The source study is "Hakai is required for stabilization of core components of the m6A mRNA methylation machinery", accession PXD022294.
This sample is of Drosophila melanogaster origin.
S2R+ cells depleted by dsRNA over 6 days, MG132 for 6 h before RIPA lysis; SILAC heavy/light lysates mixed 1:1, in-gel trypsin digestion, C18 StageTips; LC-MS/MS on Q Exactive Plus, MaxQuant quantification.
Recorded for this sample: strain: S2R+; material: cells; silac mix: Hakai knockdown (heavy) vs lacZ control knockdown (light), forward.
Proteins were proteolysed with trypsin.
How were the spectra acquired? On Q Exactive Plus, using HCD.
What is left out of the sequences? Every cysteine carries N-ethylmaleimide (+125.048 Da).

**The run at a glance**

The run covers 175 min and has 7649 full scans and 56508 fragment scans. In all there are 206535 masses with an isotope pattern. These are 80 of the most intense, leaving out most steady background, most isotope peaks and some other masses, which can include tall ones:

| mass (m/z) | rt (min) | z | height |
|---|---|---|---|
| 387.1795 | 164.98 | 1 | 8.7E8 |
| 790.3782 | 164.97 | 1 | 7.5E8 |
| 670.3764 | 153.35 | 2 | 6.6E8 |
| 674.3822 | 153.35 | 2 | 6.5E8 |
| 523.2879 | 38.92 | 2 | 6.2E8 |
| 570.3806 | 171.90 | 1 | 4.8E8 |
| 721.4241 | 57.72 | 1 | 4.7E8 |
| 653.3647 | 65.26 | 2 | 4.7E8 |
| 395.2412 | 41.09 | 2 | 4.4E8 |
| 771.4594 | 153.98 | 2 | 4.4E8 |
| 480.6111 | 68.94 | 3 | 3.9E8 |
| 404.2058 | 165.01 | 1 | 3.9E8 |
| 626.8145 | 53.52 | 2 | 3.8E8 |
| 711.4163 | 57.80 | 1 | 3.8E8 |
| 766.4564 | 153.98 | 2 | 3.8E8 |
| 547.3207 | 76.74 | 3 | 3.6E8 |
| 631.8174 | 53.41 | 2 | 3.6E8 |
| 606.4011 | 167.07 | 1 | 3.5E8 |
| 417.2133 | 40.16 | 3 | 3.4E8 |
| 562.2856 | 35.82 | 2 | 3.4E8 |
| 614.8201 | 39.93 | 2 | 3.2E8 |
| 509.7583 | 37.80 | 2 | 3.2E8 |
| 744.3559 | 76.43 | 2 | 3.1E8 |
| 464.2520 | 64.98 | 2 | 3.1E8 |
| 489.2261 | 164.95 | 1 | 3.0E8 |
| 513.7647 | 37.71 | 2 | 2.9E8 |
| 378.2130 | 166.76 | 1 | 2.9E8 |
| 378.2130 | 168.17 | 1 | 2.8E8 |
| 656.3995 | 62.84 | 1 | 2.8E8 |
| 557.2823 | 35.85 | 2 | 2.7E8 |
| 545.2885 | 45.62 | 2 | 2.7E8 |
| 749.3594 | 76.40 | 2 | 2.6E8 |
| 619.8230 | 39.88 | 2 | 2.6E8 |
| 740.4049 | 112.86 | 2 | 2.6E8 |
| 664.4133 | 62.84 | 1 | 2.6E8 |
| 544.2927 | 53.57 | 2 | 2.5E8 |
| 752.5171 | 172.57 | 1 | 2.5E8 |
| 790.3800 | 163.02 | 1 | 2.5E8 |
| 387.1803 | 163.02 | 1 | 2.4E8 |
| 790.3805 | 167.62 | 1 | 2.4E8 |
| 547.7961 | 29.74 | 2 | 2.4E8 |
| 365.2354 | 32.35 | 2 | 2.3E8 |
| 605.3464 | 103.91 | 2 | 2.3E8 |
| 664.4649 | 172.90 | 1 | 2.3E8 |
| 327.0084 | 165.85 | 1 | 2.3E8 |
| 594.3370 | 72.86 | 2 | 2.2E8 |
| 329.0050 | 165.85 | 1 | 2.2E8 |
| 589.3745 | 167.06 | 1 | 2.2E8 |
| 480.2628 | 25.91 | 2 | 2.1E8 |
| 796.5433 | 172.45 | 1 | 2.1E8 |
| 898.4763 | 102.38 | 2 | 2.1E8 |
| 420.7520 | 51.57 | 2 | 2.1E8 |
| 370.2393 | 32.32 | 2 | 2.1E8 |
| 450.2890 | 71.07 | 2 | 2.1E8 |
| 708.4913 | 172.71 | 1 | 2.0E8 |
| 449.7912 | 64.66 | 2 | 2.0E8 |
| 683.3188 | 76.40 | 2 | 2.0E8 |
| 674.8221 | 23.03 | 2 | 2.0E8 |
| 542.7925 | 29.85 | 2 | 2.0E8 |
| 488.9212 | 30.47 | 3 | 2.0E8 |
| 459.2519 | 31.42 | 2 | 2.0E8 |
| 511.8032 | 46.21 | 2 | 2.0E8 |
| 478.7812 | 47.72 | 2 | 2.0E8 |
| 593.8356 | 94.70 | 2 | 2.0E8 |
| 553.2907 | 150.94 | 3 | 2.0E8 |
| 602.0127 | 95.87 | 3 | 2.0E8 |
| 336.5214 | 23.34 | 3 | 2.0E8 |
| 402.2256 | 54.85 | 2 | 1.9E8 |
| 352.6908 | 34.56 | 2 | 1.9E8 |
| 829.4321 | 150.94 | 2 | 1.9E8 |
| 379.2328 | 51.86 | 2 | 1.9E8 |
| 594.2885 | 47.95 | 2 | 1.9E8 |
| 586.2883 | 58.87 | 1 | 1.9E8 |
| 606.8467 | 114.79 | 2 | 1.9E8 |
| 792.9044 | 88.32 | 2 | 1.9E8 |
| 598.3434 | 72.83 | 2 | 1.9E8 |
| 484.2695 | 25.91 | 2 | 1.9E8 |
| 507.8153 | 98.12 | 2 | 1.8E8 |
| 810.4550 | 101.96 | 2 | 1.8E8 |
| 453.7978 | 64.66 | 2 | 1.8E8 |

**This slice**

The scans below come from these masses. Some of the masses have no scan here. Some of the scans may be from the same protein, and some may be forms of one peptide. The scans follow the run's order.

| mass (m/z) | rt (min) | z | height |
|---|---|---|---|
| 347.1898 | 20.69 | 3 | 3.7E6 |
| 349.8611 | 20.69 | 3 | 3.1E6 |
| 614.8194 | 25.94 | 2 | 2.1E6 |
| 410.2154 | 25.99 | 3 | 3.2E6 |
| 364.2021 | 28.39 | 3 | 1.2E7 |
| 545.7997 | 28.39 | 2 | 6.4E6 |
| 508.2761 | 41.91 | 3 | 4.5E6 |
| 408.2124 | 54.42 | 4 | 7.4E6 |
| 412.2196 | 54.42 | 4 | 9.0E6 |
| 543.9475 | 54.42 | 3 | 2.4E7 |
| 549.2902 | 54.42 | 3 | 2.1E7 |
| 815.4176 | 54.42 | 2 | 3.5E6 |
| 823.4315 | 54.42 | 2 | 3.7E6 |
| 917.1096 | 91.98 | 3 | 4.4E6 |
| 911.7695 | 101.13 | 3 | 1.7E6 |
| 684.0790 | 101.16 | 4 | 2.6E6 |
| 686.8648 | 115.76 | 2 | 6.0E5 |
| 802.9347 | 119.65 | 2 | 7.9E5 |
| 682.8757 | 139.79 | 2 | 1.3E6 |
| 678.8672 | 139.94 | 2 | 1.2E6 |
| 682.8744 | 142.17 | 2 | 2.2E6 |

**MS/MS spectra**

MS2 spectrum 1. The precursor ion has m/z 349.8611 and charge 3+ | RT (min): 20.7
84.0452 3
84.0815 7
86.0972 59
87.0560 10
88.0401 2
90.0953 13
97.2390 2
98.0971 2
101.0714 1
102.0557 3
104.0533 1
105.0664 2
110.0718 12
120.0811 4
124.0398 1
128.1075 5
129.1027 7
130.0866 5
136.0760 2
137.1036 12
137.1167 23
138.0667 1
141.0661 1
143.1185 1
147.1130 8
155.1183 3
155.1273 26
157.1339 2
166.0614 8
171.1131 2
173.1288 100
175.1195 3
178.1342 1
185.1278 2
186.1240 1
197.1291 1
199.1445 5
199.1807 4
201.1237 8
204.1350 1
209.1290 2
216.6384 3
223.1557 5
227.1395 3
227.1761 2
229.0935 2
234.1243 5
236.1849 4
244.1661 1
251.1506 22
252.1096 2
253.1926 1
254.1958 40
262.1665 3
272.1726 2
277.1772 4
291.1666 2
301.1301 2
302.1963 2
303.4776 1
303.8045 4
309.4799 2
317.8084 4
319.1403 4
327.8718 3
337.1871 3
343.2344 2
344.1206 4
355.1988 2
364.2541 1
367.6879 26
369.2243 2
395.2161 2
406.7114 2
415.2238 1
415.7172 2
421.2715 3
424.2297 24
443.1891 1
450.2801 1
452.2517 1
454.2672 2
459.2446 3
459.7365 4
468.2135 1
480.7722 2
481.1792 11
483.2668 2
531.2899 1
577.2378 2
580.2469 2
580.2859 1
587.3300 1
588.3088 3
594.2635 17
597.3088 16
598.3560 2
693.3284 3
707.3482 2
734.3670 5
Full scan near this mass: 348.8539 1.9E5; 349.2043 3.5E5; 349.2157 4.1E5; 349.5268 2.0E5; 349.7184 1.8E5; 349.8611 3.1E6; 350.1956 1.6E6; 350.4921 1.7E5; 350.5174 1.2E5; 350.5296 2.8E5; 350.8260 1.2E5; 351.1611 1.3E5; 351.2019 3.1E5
Peaks accounted for:
m/z 155.1273: y1
m/z 254.1958: y2
m/z 369.2243: y3
m/z 483.2668: y4
m/z 597.3088: y5
m/z 734.3670: y6
m/z 367.6879: y6++
m/z 424.2297: y7++
m/z 480.7722: y8++
m/z 201.1237: b2
m/z 137.1167: y1-H2O
m/z 236.1849: y2-H2O
m/z 580.2859: y5-NH3
m/z 415.2238: y7-H2O++
m/z 415.7172: y7-NH3++
m/z 173.1288: a2
m/z 199.1807: int IL-CO
m/z 223.1557: int LH-CO
m/z 227.1761: int IL
m/z 229.0935: int NN
m/z 251.1506: int LH
m/z 252.1096: int HN
m/z 344.1206: int NND
m/z 443.1891: int NNDV
m/z 481.1792: int HNND
m/z 86.0972: L/I immonium
m/z 87.0560: N immonium
m/z 88.0401: D immonium
m/z 110.0718: H immonium
Best hit: SILHNNDVK[Label:13C(6)15N(2)]
Confidence: very high
Protein: Nicalin (Q9VKZ7_DROME, Q9VKZ7)

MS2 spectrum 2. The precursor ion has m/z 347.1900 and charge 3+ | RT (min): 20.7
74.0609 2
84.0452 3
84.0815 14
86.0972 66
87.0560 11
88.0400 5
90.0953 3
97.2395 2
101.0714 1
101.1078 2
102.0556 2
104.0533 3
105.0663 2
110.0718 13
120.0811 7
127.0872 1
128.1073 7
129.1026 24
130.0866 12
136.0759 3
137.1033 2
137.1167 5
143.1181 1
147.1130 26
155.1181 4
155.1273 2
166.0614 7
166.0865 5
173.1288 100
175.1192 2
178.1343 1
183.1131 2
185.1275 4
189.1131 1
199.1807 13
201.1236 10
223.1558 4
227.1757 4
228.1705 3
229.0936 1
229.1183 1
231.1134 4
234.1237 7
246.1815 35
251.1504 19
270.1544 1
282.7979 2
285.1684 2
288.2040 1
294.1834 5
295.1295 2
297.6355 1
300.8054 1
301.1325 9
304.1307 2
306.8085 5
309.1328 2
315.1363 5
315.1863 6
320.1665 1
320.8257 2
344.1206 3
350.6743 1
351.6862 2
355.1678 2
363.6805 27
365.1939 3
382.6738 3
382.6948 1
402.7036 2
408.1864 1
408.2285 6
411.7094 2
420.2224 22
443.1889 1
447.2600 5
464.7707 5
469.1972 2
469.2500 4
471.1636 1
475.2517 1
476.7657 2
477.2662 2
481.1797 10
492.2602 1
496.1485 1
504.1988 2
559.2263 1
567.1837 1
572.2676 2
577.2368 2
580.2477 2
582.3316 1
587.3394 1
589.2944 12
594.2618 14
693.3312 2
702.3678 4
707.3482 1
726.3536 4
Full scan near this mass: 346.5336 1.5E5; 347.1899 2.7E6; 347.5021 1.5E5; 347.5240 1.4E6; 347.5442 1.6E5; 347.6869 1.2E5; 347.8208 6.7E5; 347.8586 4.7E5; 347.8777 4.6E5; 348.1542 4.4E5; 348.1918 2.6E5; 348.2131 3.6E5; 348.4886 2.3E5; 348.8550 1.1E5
Compared with scan 1, the neutral mass is about 8.01 Da lighter. The peaks in common include scan 1's b2. Shifted by that mass: scan 1's y1 to 147.1130, y2 to 246.1815, y4 to 475.2517, y5 to 589.2944, y6 to 726.3536.
Peaks accounted for:
m/z 147.1130: y1
m/z 74.0609: y1++
m/z 246.1815: y2
m/z 475.2517: y4
m/z 589.2944: y5
m/z 726.3536: y6
m/z 363.6805: y6++
m/z 420.2224: y7++
m/z 476.7657: y8++
m/z 201.1236: b2
m/z 129.1026: y1-H2O
m/z 130.0866: y1-NH3
m/z 228.1705: y2-H2O
m/z 572.2676: y5-NH3
m/z 355.1678: y6-NH3++
m/z 411.7094: y7-NH3++
m/z 183.1131: b2-H2O
m/z 173.1288: a2
m/z 199.1807: int IL-CO
m/z 223.1558: int LH-CO
m/z 227.1757: int IL
m/z 229.0936: int NN
m/z 251.1504: int LH
m/z 344.1206: int NND
m/z 365.1939: int LHN
m/z 443.1889: int NNDV
m/z 481.1797: int HNND
m/z 84.0815: K-NH3 immonium
m/z 86.0972: L/I immonium
m/z 87.0560: N immonium
m/z 88.0400: D immonium
m/z 101.1078: K immonium
m/z 110.0718: H immonium
m/z 477.2662: y8++ 13C
Best hit: SILHNNDVK
Confidence: very high
Protein: Nicalin (Q9VKZ7_DROME, Q9VKZ7)

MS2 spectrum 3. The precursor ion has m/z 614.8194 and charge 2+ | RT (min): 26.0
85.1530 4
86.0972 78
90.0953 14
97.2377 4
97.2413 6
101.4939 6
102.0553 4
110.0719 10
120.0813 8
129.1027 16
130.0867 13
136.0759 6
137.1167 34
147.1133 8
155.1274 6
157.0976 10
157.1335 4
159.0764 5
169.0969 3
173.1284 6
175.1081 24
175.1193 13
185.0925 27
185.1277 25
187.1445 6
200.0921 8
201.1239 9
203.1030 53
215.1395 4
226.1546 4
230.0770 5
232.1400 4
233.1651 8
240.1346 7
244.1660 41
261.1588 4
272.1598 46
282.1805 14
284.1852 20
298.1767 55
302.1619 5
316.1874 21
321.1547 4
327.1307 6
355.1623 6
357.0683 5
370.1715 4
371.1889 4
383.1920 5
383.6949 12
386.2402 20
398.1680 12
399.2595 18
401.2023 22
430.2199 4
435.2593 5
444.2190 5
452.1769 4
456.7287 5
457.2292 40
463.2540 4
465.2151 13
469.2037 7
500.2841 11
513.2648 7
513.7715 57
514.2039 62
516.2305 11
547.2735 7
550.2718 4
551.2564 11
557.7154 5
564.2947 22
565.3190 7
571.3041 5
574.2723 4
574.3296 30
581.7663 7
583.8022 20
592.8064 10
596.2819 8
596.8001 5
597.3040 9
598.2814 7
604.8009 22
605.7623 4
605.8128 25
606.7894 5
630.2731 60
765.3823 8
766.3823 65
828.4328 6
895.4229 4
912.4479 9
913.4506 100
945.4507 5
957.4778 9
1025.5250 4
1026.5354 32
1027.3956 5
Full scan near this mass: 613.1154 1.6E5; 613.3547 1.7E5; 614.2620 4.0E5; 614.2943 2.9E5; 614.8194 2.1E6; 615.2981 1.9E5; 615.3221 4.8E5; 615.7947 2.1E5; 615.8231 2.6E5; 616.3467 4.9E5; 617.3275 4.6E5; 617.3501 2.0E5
Peaks accounted for:
m/z 185.1277: y1
m/z 272.1598: y2
m/z 401.2023: y3
m/z 516.2305: y4
m/z 630.2731: y5
m/z 766.3823: y6
m/z 383.6949: y6++
m/z 913.4506: y7
m/z 457.2292: y7++
m/z 1026.5354: y8
m/z 513.7715: y8++
m/z 564.2947: y9++
m/z 203.1030: b2
m/z 316.1874: b3
m/z 463.2540: b4
m/z 828.4328: b7
m/z 957.4778: b8
m/z 383.1920: y3-H2O
m/z 185.0925: b2-H2O
m/z 298.1767: b3-H2O
m/z 175.1081: a2
m/z 435.2593: a4
m/z 605.8128: precursor-H2O++
m/z 187.1445: int TI-CO
m/z 215.1395: int TI
m/z 230.0770: int ND
m/z 233.1651: int IF-CO
m/z 261.1588: int IF
m/z 284.1852: int FK[Label:13C(6)15N(2)]
m/z 86.0972: L/I immonium
m/z 102.0553: E immonium
m/z 120.0813: F immonium
Best hit: TTIFK[Label:13C(6)15N(2)]NDESR[Label:13C(6)15N(4)]
Confidence: very high
Protein: Nicalin (Q9VKZ7_DROME, Q9VKZ7)

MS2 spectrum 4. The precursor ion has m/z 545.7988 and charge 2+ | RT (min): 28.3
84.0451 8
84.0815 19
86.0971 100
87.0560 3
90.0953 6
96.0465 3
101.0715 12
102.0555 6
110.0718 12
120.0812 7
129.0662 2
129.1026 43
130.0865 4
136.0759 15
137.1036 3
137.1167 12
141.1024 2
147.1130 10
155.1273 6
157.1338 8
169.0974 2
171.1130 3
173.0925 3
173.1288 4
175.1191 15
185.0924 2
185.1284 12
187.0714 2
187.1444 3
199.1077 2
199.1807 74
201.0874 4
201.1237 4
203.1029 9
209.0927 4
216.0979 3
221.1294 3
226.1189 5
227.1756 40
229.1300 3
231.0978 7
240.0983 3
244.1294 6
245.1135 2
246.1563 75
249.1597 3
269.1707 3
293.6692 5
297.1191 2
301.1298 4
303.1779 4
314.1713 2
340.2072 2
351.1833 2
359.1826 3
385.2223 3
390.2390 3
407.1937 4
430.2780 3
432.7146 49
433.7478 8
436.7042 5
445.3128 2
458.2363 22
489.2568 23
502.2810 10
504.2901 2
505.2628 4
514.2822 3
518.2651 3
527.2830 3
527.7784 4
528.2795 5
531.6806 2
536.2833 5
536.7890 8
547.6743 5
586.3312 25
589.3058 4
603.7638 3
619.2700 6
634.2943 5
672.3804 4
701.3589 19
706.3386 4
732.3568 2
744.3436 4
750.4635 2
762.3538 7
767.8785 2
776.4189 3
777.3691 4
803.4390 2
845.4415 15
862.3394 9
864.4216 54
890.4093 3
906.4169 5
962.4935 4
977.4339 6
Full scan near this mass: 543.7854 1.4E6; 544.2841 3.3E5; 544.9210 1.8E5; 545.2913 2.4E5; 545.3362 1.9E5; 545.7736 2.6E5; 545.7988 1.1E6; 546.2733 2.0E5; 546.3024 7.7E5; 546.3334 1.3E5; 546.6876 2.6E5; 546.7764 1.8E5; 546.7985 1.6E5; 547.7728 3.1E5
Peaks accounted for:
m/z 175.1191: y1
m/z 246.1563: y2
m/z 458.2363: y4
m/z 586.3312: y5
m/z 293.6692: y5++
m/z 701.3589: y6
m/z 351.1833: y6++
m/z 864.4216: y7
m/z 432.7146: y7++
m/z 489.2568: y8++
m/z 227.1756: b2
m/z 390.2390: b3
m/z 505.2628: b4
m/z 845.4415: b7
m/z 229.1300: y2-NH3
m/z 199.1807: a2
m/z 536.7890: precursor-H2O++
m/z 187.0714: int DA
m/z 244.1294: int DK
m/z 407.1937: int YDK
m/z 84.0815: K-NH3 immonium
m/z 86.0971: L/I immonium
m/z 136.0759: Y immonium
Best hit: IIYDKPDAR
Confidence: very high
Protein: Nicalin (Q9VKZ7_DROME, Q9VKZ7)

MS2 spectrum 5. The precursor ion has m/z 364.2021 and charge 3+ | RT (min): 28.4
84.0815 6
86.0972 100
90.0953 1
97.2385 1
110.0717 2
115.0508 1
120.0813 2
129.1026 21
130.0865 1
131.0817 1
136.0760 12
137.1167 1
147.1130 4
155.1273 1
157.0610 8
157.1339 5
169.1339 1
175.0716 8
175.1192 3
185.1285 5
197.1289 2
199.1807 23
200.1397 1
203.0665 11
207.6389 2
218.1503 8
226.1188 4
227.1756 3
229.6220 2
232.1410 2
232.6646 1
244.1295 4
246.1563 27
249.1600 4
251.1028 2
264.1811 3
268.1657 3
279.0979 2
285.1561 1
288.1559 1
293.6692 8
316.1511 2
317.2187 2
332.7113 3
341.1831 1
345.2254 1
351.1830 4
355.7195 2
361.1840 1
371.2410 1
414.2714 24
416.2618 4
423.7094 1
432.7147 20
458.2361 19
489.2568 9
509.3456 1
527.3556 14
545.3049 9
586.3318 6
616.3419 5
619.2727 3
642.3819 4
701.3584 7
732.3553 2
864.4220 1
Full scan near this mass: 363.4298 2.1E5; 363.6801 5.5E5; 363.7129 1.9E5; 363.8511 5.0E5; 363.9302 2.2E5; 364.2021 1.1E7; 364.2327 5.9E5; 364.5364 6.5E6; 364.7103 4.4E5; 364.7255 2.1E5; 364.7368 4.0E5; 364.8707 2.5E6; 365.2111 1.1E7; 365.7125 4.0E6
The same neutral mass as scan 4, in a different charge state and at about the same time. The peaks in common include scan 4's y4, y5, y5++, y6, y6++, y7, y7++ and y8++.
Peaks accounted for:
m/z 175.1192: y1
m/z 246.1563: y2
m/z 361.1840: y3
m/z 458.2361: y4
m/z 229.6220: y4++
m/z 586.3318: y5
m/z 293.6692: y5++
m/z 701.3584: y6
m/z 351.1830: y6++
m/z 864.4220: y7
m/z 432.7147: y7++
m/z 489.2568: y8++
m/z 227.1756: b2
m/z 285.1561: y5-NH3++
m/z 423.7094: y7-H2O++
m/z 199.1807: a2
m/z 244.1295: int DK
m/z 251.1028: int YD-CO
m/z 279.0979: int YD
m/z 341.1831: int DKP
m/z 84.0815: K-NH3 immonium
m/z 86.0972: L/I immonium
m/z 136.0760: Y immonium
Best hit: IIYDKPDAR
Confidence: very high
Protein: Nicalin (Q9VKZ7_DROME, Q9VKZ7)

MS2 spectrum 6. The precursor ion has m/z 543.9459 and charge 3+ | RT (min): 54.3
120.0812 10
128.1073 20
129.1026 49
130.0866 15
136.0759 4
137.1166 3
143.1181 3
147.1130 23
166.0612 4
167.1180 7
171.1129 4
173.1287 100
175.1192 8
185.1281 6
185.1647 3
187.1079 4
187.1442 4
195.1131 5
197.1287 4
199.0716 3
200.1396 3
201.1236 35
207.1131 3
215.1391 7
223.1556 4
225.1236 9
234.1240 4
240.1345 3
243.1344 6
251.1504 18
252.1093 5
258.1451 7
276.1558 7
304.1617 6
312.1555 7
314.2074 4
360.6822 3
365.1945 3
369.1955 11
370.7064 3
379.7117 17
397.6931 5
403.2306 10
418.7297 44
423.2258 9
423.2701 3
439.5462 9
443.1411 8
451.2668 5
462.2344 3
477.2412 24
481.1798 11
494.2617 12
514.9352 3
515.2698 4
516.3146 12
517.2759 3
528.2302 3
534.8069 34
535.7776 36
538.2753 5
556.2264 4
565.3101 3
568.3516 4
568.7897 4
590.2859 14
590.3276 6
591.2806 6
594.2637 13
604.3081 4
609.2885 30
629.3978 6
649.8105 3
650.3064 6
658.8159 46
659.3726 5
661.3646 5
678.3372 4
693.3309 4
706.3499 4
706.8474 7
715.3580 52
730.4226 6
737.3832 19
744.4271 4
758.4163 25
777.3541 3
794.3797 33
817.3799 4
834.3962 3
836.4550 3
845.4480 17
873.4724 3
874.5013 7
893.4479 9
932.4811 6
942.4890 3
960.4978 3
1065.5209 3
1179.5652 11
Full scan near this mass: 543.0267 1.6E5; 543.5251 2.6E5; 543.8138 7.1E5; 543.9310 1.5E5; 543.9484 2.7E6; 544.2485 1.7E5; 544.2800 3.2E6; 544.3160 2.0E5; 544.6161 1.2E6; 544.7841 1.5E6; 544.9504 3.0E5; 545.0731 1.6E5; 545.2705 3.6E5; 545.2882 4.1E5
Against scan 2, the neutral mass is about 590.27 Da heavier. Recurring here: that scan's b2 and y1. Shifted by that mass, divided by the ion's charge: scan 2's y1++ to 369.1955 (y6++ here), y2 to 836.4550 (y7 here), y4 to 1065.5209 (y9 here), y5 to 1179.5652 (y10 here), y6++ to 658.8159 (y11++ here).
Peaks accounted for:
m/z 147.1130: y1
m/z 276.1558: y2
m/z 423.2258: y3
m/z 494.2617: y4
m/z 609.2885: y5
m/z 737.3832: y6
m/z 369.1955: y6++
m/z 836.4550: y7
m/z 418.7297: y7++
m/z 1065.5209: y9
m/z 1179.5652: y10
m/z 590.2859: y10++
m/z 658.8159: y11++
m/z 439.5462: y11+++
m/z 715.3580: y12++
m/z 477.2412: y12+++
m/z 514.9352: y13+++
m/z 201.1236: b2
m/z 314.2074: b3
m/z 451.2668: b4
m/z 565.3101: b5
m/z 794.3797: b7
m/z 397.6931: b7++
m/z 893.4479: b8
m/z 568.7897: b10++
m/z 604.3081: b11++
m/z 129.1026: y1-H2O
m/z 130.0866: y1-NH3
m/z 258.1451: y2-H2O
m/z 591.2806: y5-H2O
m/z 360.6822: y6-NH3++
m/z 649.8105: y11-H2O++
m/z 650.3064: y11-NH3++
m/z 706.3499: y12-H2O++
m/z 706.8474: y12-NH3++
m/z 777.3541: b7-NH3
m/z 173.1287: a2
m/z 423.2701: a4
m/z 538.2753: precursor-NH3+++
m/z 223.1556: int LH-CO
m/z 251.1504: int LH
m/z 252.1093: int HN
m/z 365.1945: int LHN
m/z 462.2344: int KDAF
m/z 481.1798: int HNND
m/z 120.0812: F immonium
m/z 515.2698: y13+++ 13C
Best hit: SILHNNDVKDAFEK
Confidence: very high
Protein: Nicalin (Q9VKZ7_DROME, Q9VKZ7)

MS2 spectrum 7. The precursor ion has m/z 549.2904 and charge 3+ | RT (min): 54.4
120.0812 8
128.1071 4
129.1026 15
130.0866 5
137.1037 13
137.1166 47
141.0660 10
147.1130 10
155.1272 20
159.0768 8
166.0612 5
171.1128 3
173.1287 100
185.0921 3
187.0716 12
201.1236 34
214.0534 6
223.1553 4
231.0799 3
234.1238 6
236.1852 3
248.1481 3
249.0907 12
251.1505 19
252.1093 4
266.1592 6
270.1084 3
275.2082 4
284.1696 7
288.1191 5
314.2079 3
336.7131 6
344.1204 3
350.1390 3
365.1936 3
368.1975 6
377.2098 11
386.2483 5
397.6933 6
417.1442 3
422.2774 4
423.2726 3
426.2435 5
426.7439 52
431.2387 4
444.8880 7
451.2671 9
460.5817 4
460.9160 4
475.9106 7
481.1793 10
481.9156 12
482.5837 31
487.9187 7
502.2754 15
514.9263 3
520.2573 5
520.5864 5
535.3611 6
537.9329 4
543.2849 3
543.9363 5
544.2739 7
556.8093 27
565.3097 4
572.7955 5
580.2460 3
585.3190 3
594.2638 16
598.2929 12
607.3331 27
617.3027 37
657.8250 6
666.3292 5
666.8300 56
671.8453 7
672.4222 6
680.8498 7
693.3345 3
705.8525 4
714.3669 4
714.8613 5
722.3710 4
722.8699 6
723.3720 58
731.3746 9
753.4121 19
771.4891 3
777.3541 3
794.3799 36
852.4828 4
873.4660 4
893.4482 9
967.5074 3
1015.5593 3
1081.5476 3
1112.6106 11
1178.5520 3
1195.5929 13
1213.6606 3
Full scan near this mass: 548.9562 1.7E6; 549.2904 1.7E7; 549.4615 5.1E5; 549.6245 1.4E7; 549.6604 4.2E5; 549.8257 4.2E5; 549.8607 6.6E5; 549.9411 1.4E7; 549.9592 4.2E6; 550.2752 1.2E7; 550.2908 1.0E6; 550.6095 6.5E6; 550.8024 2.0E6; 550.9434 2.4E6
Compared with scan 6, this peptide measures about 16.03 Da heavier. The peaks in common include that scan's b2, b3, b4, b5, b7, b7++ and b8. Shifted by that mass, divided by the ion's charge: scan 6's y6 to 753.4121, y6++ to 377.2098, y7 to 852.4828, y7++ to 426.7439, y9 to 1081.5476.
Peaks accounted for:
m/z 155.1272: y1
m/z 284.1696: y2
m/z 431.2387: y3
m/z 502.2754: y4
m/z 617.3027: y5
m/z 753.4121: y6
m/z 377.2098: y6++
m/z 852.4828: y7
m/z 426.7439: y7++
m/z 967.5074: y8
m/z 1081.5476: y9
m/z 1195.5929: y10
m/z 666.8300: y11++
m/z 444.8880: y11+++
m/z 723.3720: y12++
m/z 482.5837: y12+++
m/z 201.1236: b2
m/z 314.2079: b3
m/z 451.2671: b4
m/z 565.3097: b5
m/z 794.3799: b7
m/z 397.6933: b7++
m/z 893.4482: b8
m/z 572.7955: b10++
m/z 137.1166: y1-H2O
m/z 266.1592: y2-H2O
m/z 657.8250: y11-H2O++
m/z 714.3669: y12-H2O++
m/z 714.8613: y12-NH3++
m/z 777.3541: b7-NH3
m/z 173.1287: a2
m/z 423.2726: a4
m/z 543.2849: precursor-H2O+++
m/z 159.0768: int DA-CO
m/z 187.0716: int DA
m/z 223.1553: int LH-CO
m/z 236.1852: int VK[Label:13C(6)15N(2)]
m/z 251.1505: int LH
m/z 252.1093: int HN
m/z 344.1204: int NND
m/z 365.1936: int LHN
m/z 481.1793: int HNND
m/z 120.0812: F immonium
Best hit: SILHNNDVK[Label:13C(6)15N(2)]DAFEK[Label:13C(6)15N(2)]
Confidence: very high
Protein: Nicalin (Q9VKZ7_DROME, Q9VKZ7)

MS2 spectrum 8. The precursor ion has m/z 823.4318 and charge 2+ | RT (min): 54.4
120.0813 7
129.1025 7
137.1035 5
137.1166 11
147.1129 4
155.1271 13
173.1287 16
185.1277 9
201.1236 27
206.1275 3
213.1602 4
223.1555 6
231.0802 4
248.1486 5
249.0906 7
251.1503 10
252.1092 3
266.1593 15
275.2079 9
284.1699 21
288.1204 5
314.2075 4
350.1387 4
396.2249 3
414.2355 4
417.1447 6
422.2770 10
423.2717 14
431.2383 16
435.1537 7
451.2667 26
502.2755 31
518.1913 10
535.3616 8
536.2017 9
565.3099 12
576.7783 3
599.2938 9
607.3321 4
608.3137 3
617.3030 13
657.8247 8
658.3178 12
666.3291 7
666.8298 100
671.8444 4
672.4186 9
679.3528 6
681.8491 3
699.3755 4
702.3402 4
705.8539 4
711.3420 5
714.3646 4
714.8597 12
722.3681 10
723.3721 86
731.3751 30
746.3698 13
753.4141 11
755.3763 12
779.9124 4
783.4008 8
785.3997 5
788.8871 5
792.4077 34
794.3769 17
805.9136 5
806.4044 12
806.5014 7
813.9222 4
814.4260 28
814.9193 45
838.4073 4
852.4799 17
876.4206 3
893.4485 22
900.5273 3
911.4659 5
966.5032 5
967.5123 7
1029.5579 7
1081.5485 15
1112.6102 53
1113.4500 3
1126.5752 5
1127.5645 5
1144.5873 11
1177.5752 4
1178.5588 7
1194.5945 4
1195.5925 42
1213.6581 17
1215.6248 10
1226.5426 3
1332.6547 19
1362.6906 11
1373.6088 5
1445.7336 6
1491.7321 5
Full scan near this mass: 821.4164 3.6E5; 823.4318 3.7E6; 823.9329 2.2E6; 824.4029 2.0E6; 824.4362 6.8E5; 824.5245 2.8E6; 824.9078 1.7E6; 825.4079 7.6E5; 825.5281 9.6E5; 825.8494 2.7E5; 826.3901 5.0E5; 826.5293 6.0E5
The same neutral mass as scan 7, at another charge and at about the same time. The peaks in common include scan 7's y5, y6, y7, y8, y9, y10, y11++ and y12++.
Peaks accounted for:
m/z 155.1271: y1
m/z 284.1699: y2
m/z 431.2383: y3
m/z 502.2755: y4
m/z 617.3030: y5
m/z 753.4141: y6
m/z 852.4799: y7
m/z 967.5123: y8
m/z 1081.5485: y9
m/z 1195.5925: y10
m/z 1332.6547: y11
m/z 666.8298: y11++
m/z 1445.7336: y12
m/z 723.3721: y12++
m/z 779.9124: y13++
m/z 201.1236: b2
m/z 314.2075: b3
m/z 451.2667: b4
m/z 565.3099: b5
m/z 679.3528: b6
m/z 794.3769: b7
m/z 893.4485: b8
m/z 1029.5579: b9
m/z 1144.5873: b10
m/z 1215.6248: b11
m/z 608.3137: b11++
m/z 1362.6906: b12
m/z 681.8491: b12++
m/z 1491.7321: b13
m/z 746.3698: b13++
m/z 137.1166: y1-H2O
m/z 266.1593: y2-H2O
m/z 599.2938: y5-H2O
m/z 1177.5752: y10-H2O
m/z 1178.5588: y10-NH3
m/z 657.8247: y11-H2O++
m/z 658.3178: y11-NH3++
m/z 714.3646: y12-H2O++
m/z 714.8597: y12-NH3++
m/z 876.4206: b8-NH3
m/z 1126.5752: b10-H2O
m/z 1127.5645: b10-NH3
m/z 173.1287: a2
m/z 423.2717: a4
m/z 814.4260: precursor-H2O++
m/z 814.9193: precursor-NH3++
m/z 223.1555: int LH-CO
m/z 251.1503: int LH
m/z 252.1092: int HN
m/z 120.0813: F immonium
Best hit: SILHNNDVK[Label:13C(6)15N(2)]DAFEK[Label:13C(6)15N(2)]
Confidence: very high
Protein: Nicalin (Q9VKZ7_DROME, Q9VKZ7)

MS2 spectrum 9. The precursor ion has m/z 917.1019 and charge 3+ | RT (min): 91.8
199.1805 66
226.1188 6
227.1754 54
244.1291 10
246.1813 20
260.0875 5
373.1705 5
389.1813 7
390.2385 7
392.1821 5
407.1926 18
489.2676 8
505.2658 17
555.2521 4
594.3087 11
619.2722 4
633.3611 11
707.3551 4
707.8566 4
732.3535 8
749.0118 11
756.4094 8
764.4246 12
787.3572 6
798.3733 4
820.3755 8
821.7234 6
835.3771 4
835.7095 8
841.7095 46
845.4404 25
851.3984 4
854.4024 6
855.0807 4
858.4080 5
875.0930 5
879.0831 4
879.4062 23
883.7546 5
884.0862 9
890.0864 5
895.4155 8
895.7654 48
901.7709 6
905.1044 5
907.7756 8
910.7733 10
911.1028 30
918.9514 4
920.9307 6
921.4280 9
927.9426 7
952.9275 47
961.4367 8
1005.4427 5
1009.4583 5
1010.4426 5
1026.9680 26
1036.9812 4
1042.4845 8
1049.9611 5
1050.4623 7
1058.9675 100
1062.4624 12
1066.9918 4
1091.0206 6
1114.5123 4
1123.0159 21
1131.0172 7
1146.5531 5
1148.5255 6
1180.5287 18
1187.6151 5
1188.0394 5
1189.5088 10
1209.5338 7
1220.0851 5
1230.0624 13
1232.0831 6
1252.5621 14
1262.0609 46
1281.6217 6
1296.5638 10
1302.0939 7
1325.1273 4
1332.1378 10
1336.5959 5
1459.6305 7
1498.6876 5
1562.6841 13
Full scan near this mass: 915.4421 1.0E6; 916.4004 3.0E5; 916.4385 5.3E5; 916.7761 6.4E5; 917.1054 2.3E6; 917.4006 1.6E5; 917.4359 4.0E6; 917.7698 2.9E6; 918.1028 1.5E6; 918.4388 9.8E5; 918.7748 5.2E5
Relative to scan 5, this peptide measures about 1658.70 Da heavier. The peaks in common include scan 5's b2. Shifted by that mass, divided by the ion's charge: that scan's y4++ to 1058.9675 (y17++ here), y5++ to 1123.0159 (y18++ here), y6++ to 1180.5287 (y19++ here), y7++ to 1262.0609 (y20++ here).
Peaks accounted for:
m/z 246.1813: y2
m/z 489.2676: y4
m/z 732.3535: y6
m/z 895.4155: y7
m/z 1042.4845: y8
m/z 1336.5959: y10
m/z 1562.6841: y12
m/z 952.9275: y15++
m/z 1010.4426: y16++
m/z 1058.9675: y17++
m/z 1123.0159: y18++
m/z 1180.5287: y19++
m/z 787.3572: y19+++
m/z 1262.0609: y20++
m/z 841.7095: y20+++
m/z 879.4062: y21+++
m/z 227.1754: b2
m/z 390.2385: b3
m/z 505.2658: b4
m/z 633.3611: b5
m/z 845.4404: b7
m/z 1187.6151: b10
m/z 594.3087: b10++
m/z 707.3551: b12++
m/z 854.4024: b14++
m/z 927.9426: b15++
m/z 1131.0172: b18++
m/z 1188.0394: b19++
m/z 1252.5621: b20++
m/z 1302.0939: b21++
m/z 1498.6876: y12-CH4SO
m/z 920.9307: y15-CH4SO++
m/z 1026.9680: y17-CH4SO++
m/z 1049.9611: y17-H2O++
m/z 1050.4623: y17-NH3++
m/z 1091.0206: y18-CH4SO++
m/z 1114.5123: y18-NH3++
m/z 1148.5255: y19-CH4SO++
m/z 1230.0624: y20-CH4SO++
m/z 199.1805: a2
m/z 895.7654: precursor-CH4SO+++
m/z 911.1028: precursor-H2O+++
m/z 244.1291: int DK
m/z 392.1821: int IYD
m/z 407.1926: int YDK
m/z 555.2521: int PDARD
m/z 707.8566: b12++ 13C
m/z 921.4280: y15-CH4SO++ 13C
Best hit: IIYDKPDARDPEFM[Oxidation]FYNENEVK
Confidence: very high
Protein: Nicalin (Q9VKZ7_DROME, Q9VKZ7)

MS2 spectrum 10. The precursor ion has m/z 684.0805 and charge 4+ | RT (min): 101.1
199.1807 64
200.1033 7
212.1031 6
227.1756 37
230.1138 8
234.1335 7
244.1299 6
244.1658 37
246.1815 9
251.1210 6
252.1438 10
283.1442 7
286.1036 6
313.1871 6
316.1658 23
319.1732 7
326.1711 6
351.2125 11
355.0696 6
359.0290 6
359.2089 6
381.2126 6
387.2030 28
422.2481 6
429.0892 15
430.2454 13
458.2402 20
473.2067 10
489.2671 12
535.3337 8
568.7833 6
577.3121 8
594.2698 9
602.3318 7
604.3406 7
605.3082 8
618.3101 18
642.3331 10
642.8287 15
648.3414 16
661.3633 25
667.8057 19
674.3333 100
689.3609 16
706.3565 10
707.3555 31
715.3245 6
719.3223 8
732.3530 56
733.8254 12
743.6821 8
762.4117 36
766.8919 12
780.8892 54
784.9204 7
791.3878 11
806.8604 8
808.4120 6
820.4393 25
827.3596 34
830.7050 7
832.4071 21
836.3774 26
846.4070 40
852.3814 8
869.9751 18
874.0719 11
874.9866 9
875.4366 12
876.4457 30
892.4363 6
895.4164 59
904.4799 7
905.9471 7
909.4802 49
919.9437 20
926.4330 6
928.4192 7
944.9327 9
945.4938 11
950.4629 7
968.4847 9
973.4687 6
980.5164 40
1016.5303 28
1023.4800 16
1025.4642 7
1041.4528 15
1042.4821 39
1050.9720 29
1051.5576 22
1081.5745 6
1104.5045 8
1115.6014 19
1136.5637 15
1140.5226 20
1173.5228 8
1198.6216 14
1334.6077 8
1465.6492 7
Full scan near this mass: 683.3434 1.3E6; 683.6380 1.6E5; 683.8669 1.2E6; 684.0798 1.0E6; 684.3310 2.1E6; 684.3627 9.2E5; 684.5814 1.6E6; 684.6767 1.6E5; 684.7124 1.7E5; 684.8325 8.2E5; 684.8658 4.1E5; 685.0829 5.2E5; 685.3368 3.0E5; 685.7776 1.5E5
Against scan 9, the neutral mass is about 15.99 Da lighter. Shared peaks include scan 9's b2, b12++, y2, y4, y6, y7 and y8. Shifted by that mass, divided by the ion's charge: that scan's b14++ to 846.4070, b15++ to 919.9437, y15++ to 944.9327, y17++ to 1050.9720, y20+++ to 836.3774.
Peaks accounted for:
m/z 246.1815: y2
m/z 489.2671: y4
m/z 618.3101: y5
m/z 732.3530: y6
m/z 895.4164: y7
m/z 1042.4821: y8
m/z 1173.5228: y9
m/z 944.9327: y15++
m/z 1050.9720: y17++
m/z 743.6821: y18+++
m/z 836.3774: y20+++
m/z 874.0719: y21+++
m/z 227.1756: b2
m/z 642.8287: b11++
m/z 707.3555: b12++
m/z 780.8892: b13++
m/z 846.4070: b14++
m/z 919.9437: b15++
m/z 715.3245: y6-NH3
m/z 1025.4642: y8-NH3
m/z 199.1807: a2
Best hit: IIYDKPDARDPEFMFYNENEVK
Confidence: very high
Protein: Nicalin (Q9VKZ7_DROME, Q9VKZ7)

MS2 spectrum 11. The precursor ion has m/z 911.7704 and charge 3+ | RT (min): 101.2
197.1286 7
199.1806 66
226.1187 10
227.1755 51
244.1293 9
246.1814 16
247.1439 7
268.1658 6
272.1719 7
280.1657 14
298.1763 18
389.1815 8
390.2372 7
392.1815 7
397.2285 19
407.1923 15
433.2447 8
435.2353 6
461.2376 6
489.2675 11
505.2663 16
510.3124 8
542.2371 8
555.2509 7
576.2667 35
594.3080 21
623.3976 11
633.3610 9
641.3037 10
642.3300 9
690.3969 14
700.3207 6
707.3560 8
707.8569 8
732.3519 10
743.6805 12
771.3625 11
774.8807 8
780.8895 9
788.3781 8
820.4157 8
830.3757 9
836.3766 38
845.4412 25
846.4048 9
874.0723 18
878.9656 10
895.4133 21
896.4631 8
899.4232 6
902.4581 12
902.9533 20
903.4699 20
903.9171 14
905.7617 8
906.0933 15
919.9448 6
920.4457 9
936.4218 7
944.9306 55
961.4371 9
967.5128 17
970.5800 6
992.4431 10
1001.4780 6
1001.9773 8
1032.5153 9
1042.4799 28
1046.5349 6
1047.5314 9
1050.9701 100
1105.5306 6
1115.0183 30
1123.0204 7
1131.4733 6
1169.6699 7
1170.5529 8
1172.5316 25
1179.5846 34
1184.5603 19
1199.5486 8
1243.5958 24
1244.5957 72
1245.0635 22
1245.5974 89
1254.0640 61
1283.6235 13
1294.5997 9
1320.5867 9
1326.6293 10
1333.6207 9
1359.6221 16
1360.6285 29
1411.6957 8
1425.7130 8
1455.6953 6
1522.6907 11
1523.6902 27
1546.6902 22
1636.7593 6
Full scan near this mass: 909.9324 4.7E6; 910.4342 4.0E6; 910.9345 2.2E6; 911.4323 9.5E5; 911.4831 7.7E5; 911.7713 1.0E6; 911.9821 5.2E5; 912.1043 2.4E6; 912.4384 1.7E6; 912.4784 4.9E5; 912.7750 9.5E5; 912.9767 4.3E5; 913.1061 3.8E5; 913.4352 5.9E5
The same neutral mass as scan 10, at another charge and at about the same time. Shared peaks include scan 10's y4, y6, y7, y8, y15++, y17++, y20+++ and y21+++.
Peaks accounted for:
m/z 246.1814: y2
m/z 489.2675: y4
m/z 732.3519: y6
m/z 895.4133: y7
m/z 1042.4799: y8
m/z 1320.5867: y10
m/z 1546.6902: y12
m/z 944.9306: y15++
m/z 1050.9701: y17++
m/z 1115.0183: y18++
m/z 1172.5316: y19++
m/z 1254.0640: y20++
m/z 836.3766: y20+++
m/z 874.0723: y21+++
m/z 227.1755: b2
m/z 390.2372: b3
m/z 505.2663: b4
m/z 633.3610: b5
m/z 845.4412: b7
m/z 594.3080: b10++
m/z 707.3560: b12++
m/z 780.8895: b13++
m/z 846.4048: b14++
m/z 919.9448: b15++
m/z 1001.4780: b16++
m/z 1123.0204: b18++
m/z 936.4218: y15-NH3++
m/z 1245.0635: y20-H2O++
m/z 199.1806: a2
m/z 905.7617: precursor-H2O+++
m/z 906.0933: precursor-NH3+++
m/z 244.1293: int DK
m/z 392.1815: int IYD
m/z 407.1923: int YDK
m/z 555.2509: int PDARD
m/z 707.8569: b12++ 13C
m/z 920.4457: b15++ 13C
m/z 1001.9773: b16++ 13C
Best hit: IIYDKPDARDPEFMFYNENEVK
Confidence: very high
Protein: Nicalin (Q9VKZ7_DROME, Q9VKZ7)

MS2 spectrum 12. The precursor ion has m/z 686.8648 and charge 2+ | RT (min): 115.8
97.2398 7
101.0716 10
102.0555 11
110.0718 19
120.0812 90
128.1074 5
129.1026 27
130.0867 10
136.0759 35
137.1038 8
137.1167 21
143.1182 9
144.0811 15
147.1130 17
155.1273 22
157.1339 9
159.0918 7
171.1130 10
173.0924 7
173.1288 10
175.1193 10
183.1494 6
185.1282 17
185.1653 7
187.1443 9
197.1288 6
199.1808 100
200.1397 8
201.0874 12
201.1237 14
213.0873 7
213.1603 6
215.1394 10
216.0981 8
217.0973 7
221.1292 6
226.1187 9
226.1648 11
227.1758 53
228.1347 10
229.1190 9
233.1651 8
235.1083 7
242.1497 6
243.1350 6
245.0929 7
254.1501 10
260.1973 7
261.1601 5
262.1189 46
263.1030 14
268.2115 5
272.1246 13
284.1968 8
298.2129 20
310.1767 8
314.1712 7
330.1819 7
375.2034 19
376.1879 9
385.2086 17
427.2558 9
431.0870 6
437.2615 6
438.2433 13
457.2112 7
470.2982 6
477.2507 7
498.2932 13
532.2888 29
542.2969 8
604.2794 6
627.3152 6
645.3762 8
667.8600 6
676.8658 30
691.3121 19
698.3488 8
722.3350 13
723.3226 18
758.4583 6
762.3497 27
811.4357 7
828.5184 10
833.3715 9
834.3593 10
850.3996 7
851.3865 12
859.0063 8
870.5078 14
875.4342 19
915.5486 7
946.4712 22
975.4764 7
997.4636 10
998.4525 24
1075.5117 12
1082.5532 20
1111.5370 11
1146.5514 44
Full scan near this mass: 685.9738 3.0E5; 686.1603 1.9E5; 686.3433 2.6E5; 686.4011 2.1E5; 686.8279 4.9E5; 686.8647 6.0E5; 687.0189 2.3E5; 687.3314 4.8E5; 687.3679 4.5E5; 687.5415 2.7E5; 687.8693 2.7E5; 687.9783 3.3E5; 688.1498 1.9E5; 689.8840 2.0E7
Peaks accounted for:
m/z 147.1130: y1
m/z 310.1767: y2
m/z 457.2112: y3
m/z 604.2794: y4
m/z 691.3121: y5
m/z 762.3497: y6
m/z 875.4342: y7
m/z 946.4712: y8
m/z 1075.5117: y9
m/z 1146.5514: y10
m/z 227.1758: b2
m/z 298.2129: b3
m/z 427.2558: b4
m/z 498.2932: b5
m/z 129.1026: y1-H2O
m/z 130.0867: y1-NH3
m/z 627.3152: y5-CH4SO
m/z 698.3488: y6-CH4SO
m/z 811.4357: y7-CH4SO
m/z 1082.5532: y10-CH4SO
m/z 199.1808: a2
m/z 470.2982: a5
m/z 272.1246: int AEA
m/z 314.1712: int IAE
m/z 385.2086: int IAEA
m/z 102.0555: E immonium
m/z 120.0812: F immonium
m/z 136.0759: Y immonium
Best hit: IIAEALASFM[Oxidation]YK
Confidence: very high
Protein: Nicalin (Q9VKZ7_DROME, Q9VKZ7)

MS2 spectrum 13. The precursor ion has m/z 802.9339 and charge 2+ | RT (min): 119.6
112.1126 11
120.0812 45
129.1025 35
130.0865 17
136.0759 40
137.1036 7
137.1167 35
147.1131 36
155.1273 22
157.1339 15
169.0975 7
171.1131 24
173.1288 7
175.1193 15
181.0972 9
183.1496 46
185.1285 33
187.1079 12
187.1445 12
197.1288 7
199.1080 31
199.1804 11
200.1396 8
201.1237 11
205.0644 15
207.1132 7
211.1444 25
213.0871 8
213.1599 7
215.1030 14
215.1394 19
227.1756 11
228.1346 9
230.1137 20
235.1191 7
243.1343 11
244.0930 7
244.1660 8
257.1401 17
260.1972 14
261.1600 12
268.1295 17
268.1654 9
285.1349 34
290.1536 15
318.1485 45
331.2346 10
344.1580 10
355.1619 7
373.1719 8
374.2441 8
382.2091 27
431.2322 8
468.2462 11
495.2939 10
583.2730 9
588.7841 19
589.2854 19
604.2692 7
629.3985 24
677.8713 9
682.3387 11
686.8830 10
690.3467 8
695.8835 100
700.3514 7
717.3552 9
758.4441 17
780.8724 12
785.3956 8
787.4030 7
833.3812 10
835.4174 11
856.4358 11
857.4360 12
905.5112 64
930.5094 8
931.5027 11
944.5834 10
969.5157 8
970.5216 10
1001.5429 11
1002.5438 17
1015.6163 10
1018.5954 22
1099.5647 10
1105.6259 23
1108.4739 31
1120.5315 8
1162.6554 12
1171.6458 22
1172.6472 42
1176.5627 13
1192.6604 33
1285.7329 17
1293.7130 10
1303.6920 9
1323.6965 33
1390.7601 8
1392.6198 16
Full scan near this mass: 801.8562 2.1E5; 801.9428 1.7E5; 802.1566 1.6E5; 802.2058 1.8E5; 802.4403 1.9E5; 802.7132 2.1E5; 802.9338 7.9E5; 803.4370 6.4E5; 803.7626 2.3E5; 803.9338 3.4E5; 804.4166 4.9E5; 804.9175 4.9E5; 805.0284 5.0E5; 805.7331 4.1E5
Peaks accounted for:
m/z 147.1131: y1
m/z 260.1972: y2
m/z 331.2346: y3
m/z 629.3985: y6
m/z 758.4441: y7
m/z 905.5112: y8
m/z 1018.5954: y9
m/z 1105.6259: y10
m/z 1192.6604: y11
m/z 1293.7130: y12
m/z 1390.7601: y13
m/z 695.8835: y13++
m/z 215.1030: b2
m/z 700.3514: b7
m/z 129.1025: y1-H2O
m/z 130.0865: y1-NH3
m/z 686.8830: y13-H2O++
m/z 682.3387: b7-H2O
m/z 187.1079: a2
m/z 373.1719: int PTSS
m/z 120.0812: F immonium
Best hit: VDPTSSIFEGQLAIK
Confidence: very high
Protein: Nicalin (Q9VKZ7_DROME, Q9VKZ7)

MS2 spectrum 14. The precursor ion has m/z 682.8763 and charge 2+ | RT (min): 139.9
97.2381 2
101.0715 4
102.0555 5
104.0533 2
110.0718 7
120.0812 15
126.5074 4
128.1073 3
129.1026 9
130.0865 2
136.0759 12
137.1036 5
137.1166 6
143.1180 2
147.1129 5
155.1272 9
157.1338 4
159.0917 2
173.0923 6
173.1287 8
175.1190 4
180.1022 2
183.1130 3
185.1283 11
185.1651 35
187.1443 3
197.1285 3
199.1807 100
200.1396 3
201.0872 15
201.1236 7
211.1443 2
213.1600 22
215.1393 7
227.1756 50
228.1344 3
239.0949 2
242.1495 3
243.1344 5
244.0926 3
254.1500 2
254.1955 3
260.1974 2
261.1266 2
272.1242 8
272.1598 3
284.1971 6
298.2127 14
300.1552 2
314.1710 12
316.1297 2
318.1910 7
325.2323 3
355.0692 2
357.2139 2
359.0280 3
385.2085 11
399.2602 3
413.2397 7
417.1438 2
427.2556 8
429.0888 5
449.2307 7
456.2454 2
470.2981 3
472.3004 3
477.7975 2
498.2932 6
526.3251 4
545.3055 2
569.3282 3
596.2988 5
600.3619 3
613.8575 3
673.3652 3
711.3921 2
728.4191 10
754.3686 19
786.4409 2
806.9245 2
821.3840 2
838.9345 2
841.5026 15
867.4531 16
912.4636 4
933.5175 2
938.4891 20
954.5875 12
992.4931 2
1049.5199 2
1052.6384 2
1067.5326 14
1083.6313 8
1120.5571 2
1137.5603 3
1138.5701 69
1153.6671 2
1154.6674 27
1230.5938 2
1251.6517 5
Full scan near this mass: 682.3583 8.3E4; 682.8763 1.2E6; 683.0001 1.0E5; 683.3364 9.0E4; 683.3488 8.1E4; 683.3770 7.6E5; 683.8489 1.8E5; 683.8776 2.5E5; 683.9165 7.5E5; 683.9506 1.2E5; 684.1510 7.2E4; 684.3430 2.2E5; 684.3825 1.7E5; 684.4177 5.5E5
Compared with scan 12, the neutral mass is about 7.98 Da lighter. Recurring here: that scan's b2, b3, b4 and b5. Shifted by that mass: scan 12's y3 to 449.2307, y4 to 596.2988, y6 to 754.3686, y7 to 867.4531, y8 to 938.4891.
Peaks accounted for:
m/z 155.1272: y1
m/z 318.1910: y2
m/z 449.2307: y3
m/z 596.2988: y4
m/z 754.3686: y6
m/z 867.4531: y7
m/z 938.4891: y8
m/z 1067.5326: y9
m/z 1138.5701: y10
m/z 1251.6517: y11
m/z 227.1756: b2
m/z 298.2127: b3
m/z 427.2556: b4
m/z 498.2932: b5
m/z 137.1166: y1-H2O
m/z 1049.5199: y9-H2O
m/z 1120.5571: y10-H2O
m/z 199.1807: a2
m/z 399.2602: a4
m/z 470.2981: a5
m/z 157.1338: int IA-CO
m/z 173.0923: int AE-CO
m/z 185.1283: int IA
m/z 201.0872: int AE
m/z 254.1500: int LAS-H2O
m/z 272.1242: int AEA
m/z 272.1598: int LAS
m/z 314.1710: int IAE
m/z 385.2085: int IAEA
m/z 102.0555: E immonium
m/z 104.0533: M immonium
m/z 120.0812: F immonium
m/z 136.0759: Y immonium
Best hit: IIAEALASFMYK[Label:13C(6)15N(2)]
Confidence: very high
Protein: Nicalin (Q9VKZ7_DROME, Q9VKZ7)

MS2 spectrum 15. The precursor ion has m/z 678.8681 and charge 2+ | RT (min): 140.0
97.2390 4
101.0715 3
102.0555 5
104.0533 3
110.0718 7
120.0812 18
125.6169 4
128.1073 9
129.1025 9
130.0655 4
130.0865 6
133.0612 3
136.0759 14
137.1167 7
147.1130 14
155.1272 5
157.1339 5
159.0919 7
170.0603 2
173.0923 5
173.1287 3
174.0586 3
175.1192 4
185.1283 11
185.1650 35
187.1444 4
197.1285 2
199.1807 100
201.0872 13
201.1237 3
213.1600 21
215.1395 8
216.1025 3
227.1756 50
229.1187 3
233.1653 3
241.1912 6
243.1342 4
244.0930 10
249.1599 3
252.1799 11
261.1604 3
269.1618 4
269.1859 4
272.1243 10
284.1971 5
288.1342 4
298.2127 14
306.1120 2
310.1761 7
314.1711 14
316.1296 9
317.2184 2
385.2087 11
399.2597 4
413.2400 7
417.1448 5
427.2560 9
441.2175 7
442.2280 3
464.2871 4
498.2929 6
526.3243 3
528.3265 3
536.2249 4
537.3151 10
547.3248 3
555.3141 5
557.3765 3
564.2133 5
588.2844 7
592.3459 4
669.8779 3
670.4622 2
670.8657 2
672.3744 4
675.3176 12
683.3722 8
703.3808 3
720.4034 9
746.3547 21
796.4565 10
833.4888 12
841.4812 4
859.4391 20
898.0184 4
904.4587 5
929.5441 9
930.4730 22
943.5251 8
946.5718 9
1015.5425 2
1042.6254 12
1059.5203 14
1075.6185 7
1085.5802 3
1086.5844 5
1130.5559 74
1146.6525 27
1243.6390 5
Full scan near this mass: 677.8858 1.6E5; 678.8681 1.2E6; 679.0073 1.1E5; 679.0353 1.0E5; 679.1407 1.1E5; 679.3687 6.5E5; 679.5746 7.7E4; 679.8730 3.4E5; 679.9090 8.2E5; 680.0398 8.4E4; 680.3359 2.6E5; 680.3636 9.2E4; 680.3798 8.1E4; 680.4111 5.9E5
Compared with scan 14, this peptide measures about 8.02 Da lighter. Shared peaks include scan 14's b2, b3, b4 and b5. Shifted by that mass: scan 14's y1 to 147.1130, y2 to 310.1761, y3 to 441.2175, y4 to 588.2844, y6 to 746.3547.
Peaks accounted for:
m/z 147.1130: y1
m/z 310.1761: y2
m/z 441.2175: y3
m/z 588.2844: y4
m/z 675.3176: y5
m/z 746.3547: y6
m/z 859.4391: y7
m/z 930.4730: y8
m/z 1059.5203: y9
m/z 1130.5559: y10
m/z 1243.6390: y11
m/z 227.1756: b2
m/z 298.2127: b3
m/z 427.2560: b4
m/z 498.2929: b5
m/z 129.1025: y1-H2O
m/z 130.0865: y1-NH3
m/z 199.1807: a2
m/z 399.2597: a4
m/z 157.1339: int IA-CO
m/z 173.0923: int AE-CO
m/z 185.1283: int IA
m/z 201.0872: int AE
m/z 272.1243: int AEA
m/z 314.1711: int IAE
m/z 385.2087: int IAEA
m/z 102.0555: E immonium
m/z 104.0533: M immonium
m/z 120.0812: F immonium
m/z 136.0759: Y immonium
Best hit: IIAEALASFMYK
Confidence: very high
Protein: Nicalin (Q9VKZ7_DROME, Q9VKZ7)

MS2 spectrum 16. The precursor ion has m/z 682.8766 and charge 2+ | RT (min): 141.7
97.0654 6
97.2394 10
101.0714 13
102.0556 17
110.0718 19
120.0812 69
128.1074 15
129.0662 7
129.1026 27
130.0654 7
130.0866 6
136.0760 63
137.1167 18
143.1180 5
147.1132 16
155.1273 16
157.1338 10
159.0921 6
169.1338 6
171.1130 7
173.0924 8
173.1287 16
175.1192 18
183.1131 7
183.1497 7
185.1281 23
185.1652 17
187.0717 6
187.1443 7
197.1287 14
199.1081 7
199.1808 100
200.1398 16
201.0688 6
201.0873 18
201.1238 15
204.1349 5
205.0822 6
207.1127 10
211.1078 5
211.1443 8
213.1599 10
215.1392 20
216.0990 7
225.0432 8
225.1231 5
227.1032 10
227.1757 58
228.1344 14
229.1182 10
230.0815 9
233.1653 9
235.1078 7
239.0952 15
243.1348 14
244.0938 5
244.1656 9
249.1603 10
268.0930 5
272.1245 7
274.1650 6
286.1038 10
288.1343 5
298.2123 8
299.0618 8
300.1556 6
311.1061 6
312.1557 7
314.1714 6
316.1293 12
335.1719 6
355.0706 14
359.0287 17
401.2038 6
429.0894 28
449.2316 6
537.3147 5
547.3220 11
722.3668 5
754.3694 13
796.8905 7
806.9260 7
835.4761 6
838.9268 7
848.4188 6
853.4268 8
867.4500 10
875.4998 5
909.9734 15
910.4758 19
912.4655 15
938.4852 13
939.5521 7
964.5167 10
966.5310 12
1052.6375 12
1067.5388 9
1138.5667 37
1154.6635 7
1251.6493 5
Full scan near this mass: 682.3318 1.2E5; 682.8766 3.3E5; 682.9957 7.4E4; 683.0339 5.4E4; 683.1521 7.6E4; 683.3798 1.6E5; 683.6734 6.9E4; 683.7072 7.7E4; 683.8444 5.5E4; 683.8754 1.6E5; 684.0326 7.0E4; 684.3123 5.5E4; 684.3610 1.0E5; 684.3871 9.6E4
Same precursor as scan 14, but 2 min later. Recurring here: that scan's y1, y3, y6, y7, y8, y9, y10 and y11.
Peaks accounted for:
m/z 155.1273: y1
m/z 449.2316: y3
m/z 754.3694: y6
m/z 867.4500: y7
m/z 938.4852: y8
m/z 1067.5388: y9
m/z 1138.5667: y10
m/z 1251.6493: y11
m/z 227.1757: b2
m/z 298.2123: b3
m/z 137.1167: y1-H2O
m/z 199.1808: a2
m/z 272.1245: int AEA
m/z 314.1714: int IAE
m/z 102.0556: E immonium
m/z 120.0812: F immonium
m/z 136.0760: Y immonium
Best hit: IIAEALASFMYK[Label:13C(6)15N(2)]
Confidence: very high
Protein: Nicalin (Q9VKZ7_DROME, Q9VKZ7)

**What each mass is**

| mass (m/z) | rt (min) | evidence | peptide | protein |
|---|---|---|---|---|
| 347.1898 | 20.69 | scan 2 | SILHNNDVK | Nicalin (Q9VKZ7) |
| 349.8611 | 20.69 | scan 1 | SILHNNDVK[Label:13C(6)15N(2)] | Nicalin (Q9VKZ7) |
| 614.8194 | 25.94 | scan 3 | TTIFK[Label:13C(6)15N(2)]NDESR[Label:13C(6)15N(4)] | Nicalin (Q9VKZ7) |
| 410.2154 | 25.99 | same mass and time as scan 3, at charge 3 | TTIFK[Label:13C(6)15N(2)]NDESR[Label:13C(6)15N(4)] | Nicalin (Q9VKZ7) |
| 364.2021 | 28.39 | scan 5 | IIYDKPDAR | Nicalin (Q9VKZ7) |
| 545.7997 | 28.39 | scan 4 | IIYDKPDAR | Nicalin (Q9VKZ7) |
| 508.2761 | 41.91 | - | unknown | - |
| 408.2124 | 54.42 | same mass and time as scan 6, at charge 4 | SILHNNDVKDAFEK | Nicalin (Q9VKZ7) |
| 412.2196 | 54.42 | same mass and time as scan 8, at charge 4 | SILHNNDVK[Label:13C(6)15N(2)]DAFEK[Label:13C(6)15N(2)] | Nicalin (Q9VKZ7) |
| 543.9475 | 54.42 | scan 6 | SILHNNDVKDAFEK | Nicalin (Q9VKZ7) |
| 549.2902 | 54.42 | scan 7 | SILHNNDVK[Label:13C(6)15N(2)]DAFEK[Label:13C(6)15N(2)] | Nicalin (Q9VKZ7) |
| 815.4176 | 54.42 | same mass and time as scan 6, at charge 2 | SILHNNDVKDAFEK | Nicalin (Q9VKZ7) |
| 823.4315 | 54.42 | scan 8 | SILHNNDVK[Label:13C(6)15N(2)]DAFEK[Label:13C(6)15N(2)] | Nicalin (Q9VKZ7) |
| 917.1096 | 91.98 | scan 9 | IIYDKPDARDPEFM[Oxidation]FYNENEVK | Nicalin (Q9VKZ7) |
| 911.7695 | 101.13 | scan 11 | IIYDKPDARDPEFMFYNENEVK | Nicalin (Q9VKZ7) |
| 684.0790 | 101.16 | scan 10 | IIYDKPDARDPEFMFYNENEVK | Nicalin (Q9VKZ7) |
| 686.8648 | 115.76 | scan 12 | IIAEALASFM[Oxidation]YK | Nicalin (Q9VKZ7) |
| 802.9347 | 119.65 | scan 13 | VDPTSSIFEGQLAIK | Nicalin (Q9VKZ7) |
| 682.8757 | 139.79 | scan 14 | IIAEALASFMYK[Label:13C(6)15N(2)] | Nicalin (Q9VKZ7) |
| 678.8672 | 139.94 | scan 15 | IIAEALASFMYK | Nicalin (Q9VKZ7) |
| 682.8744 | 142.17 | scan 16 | IIAEALASFMYK[Label:13C(6)15N(2)] | Nicalin (Q9VKZ7) |

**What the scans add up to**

- Scans 1, 2, 3, 4, 5, 6, 7, 8, 9, 10, 11, 12, 13, 14, 15 and 16: 7 peptides of Nicalin (Q9VKZ7_DROME, Q9VKZ7). These scans cover residues 397-406, 417-443, 455-468 and 475-496 of its 561 residues.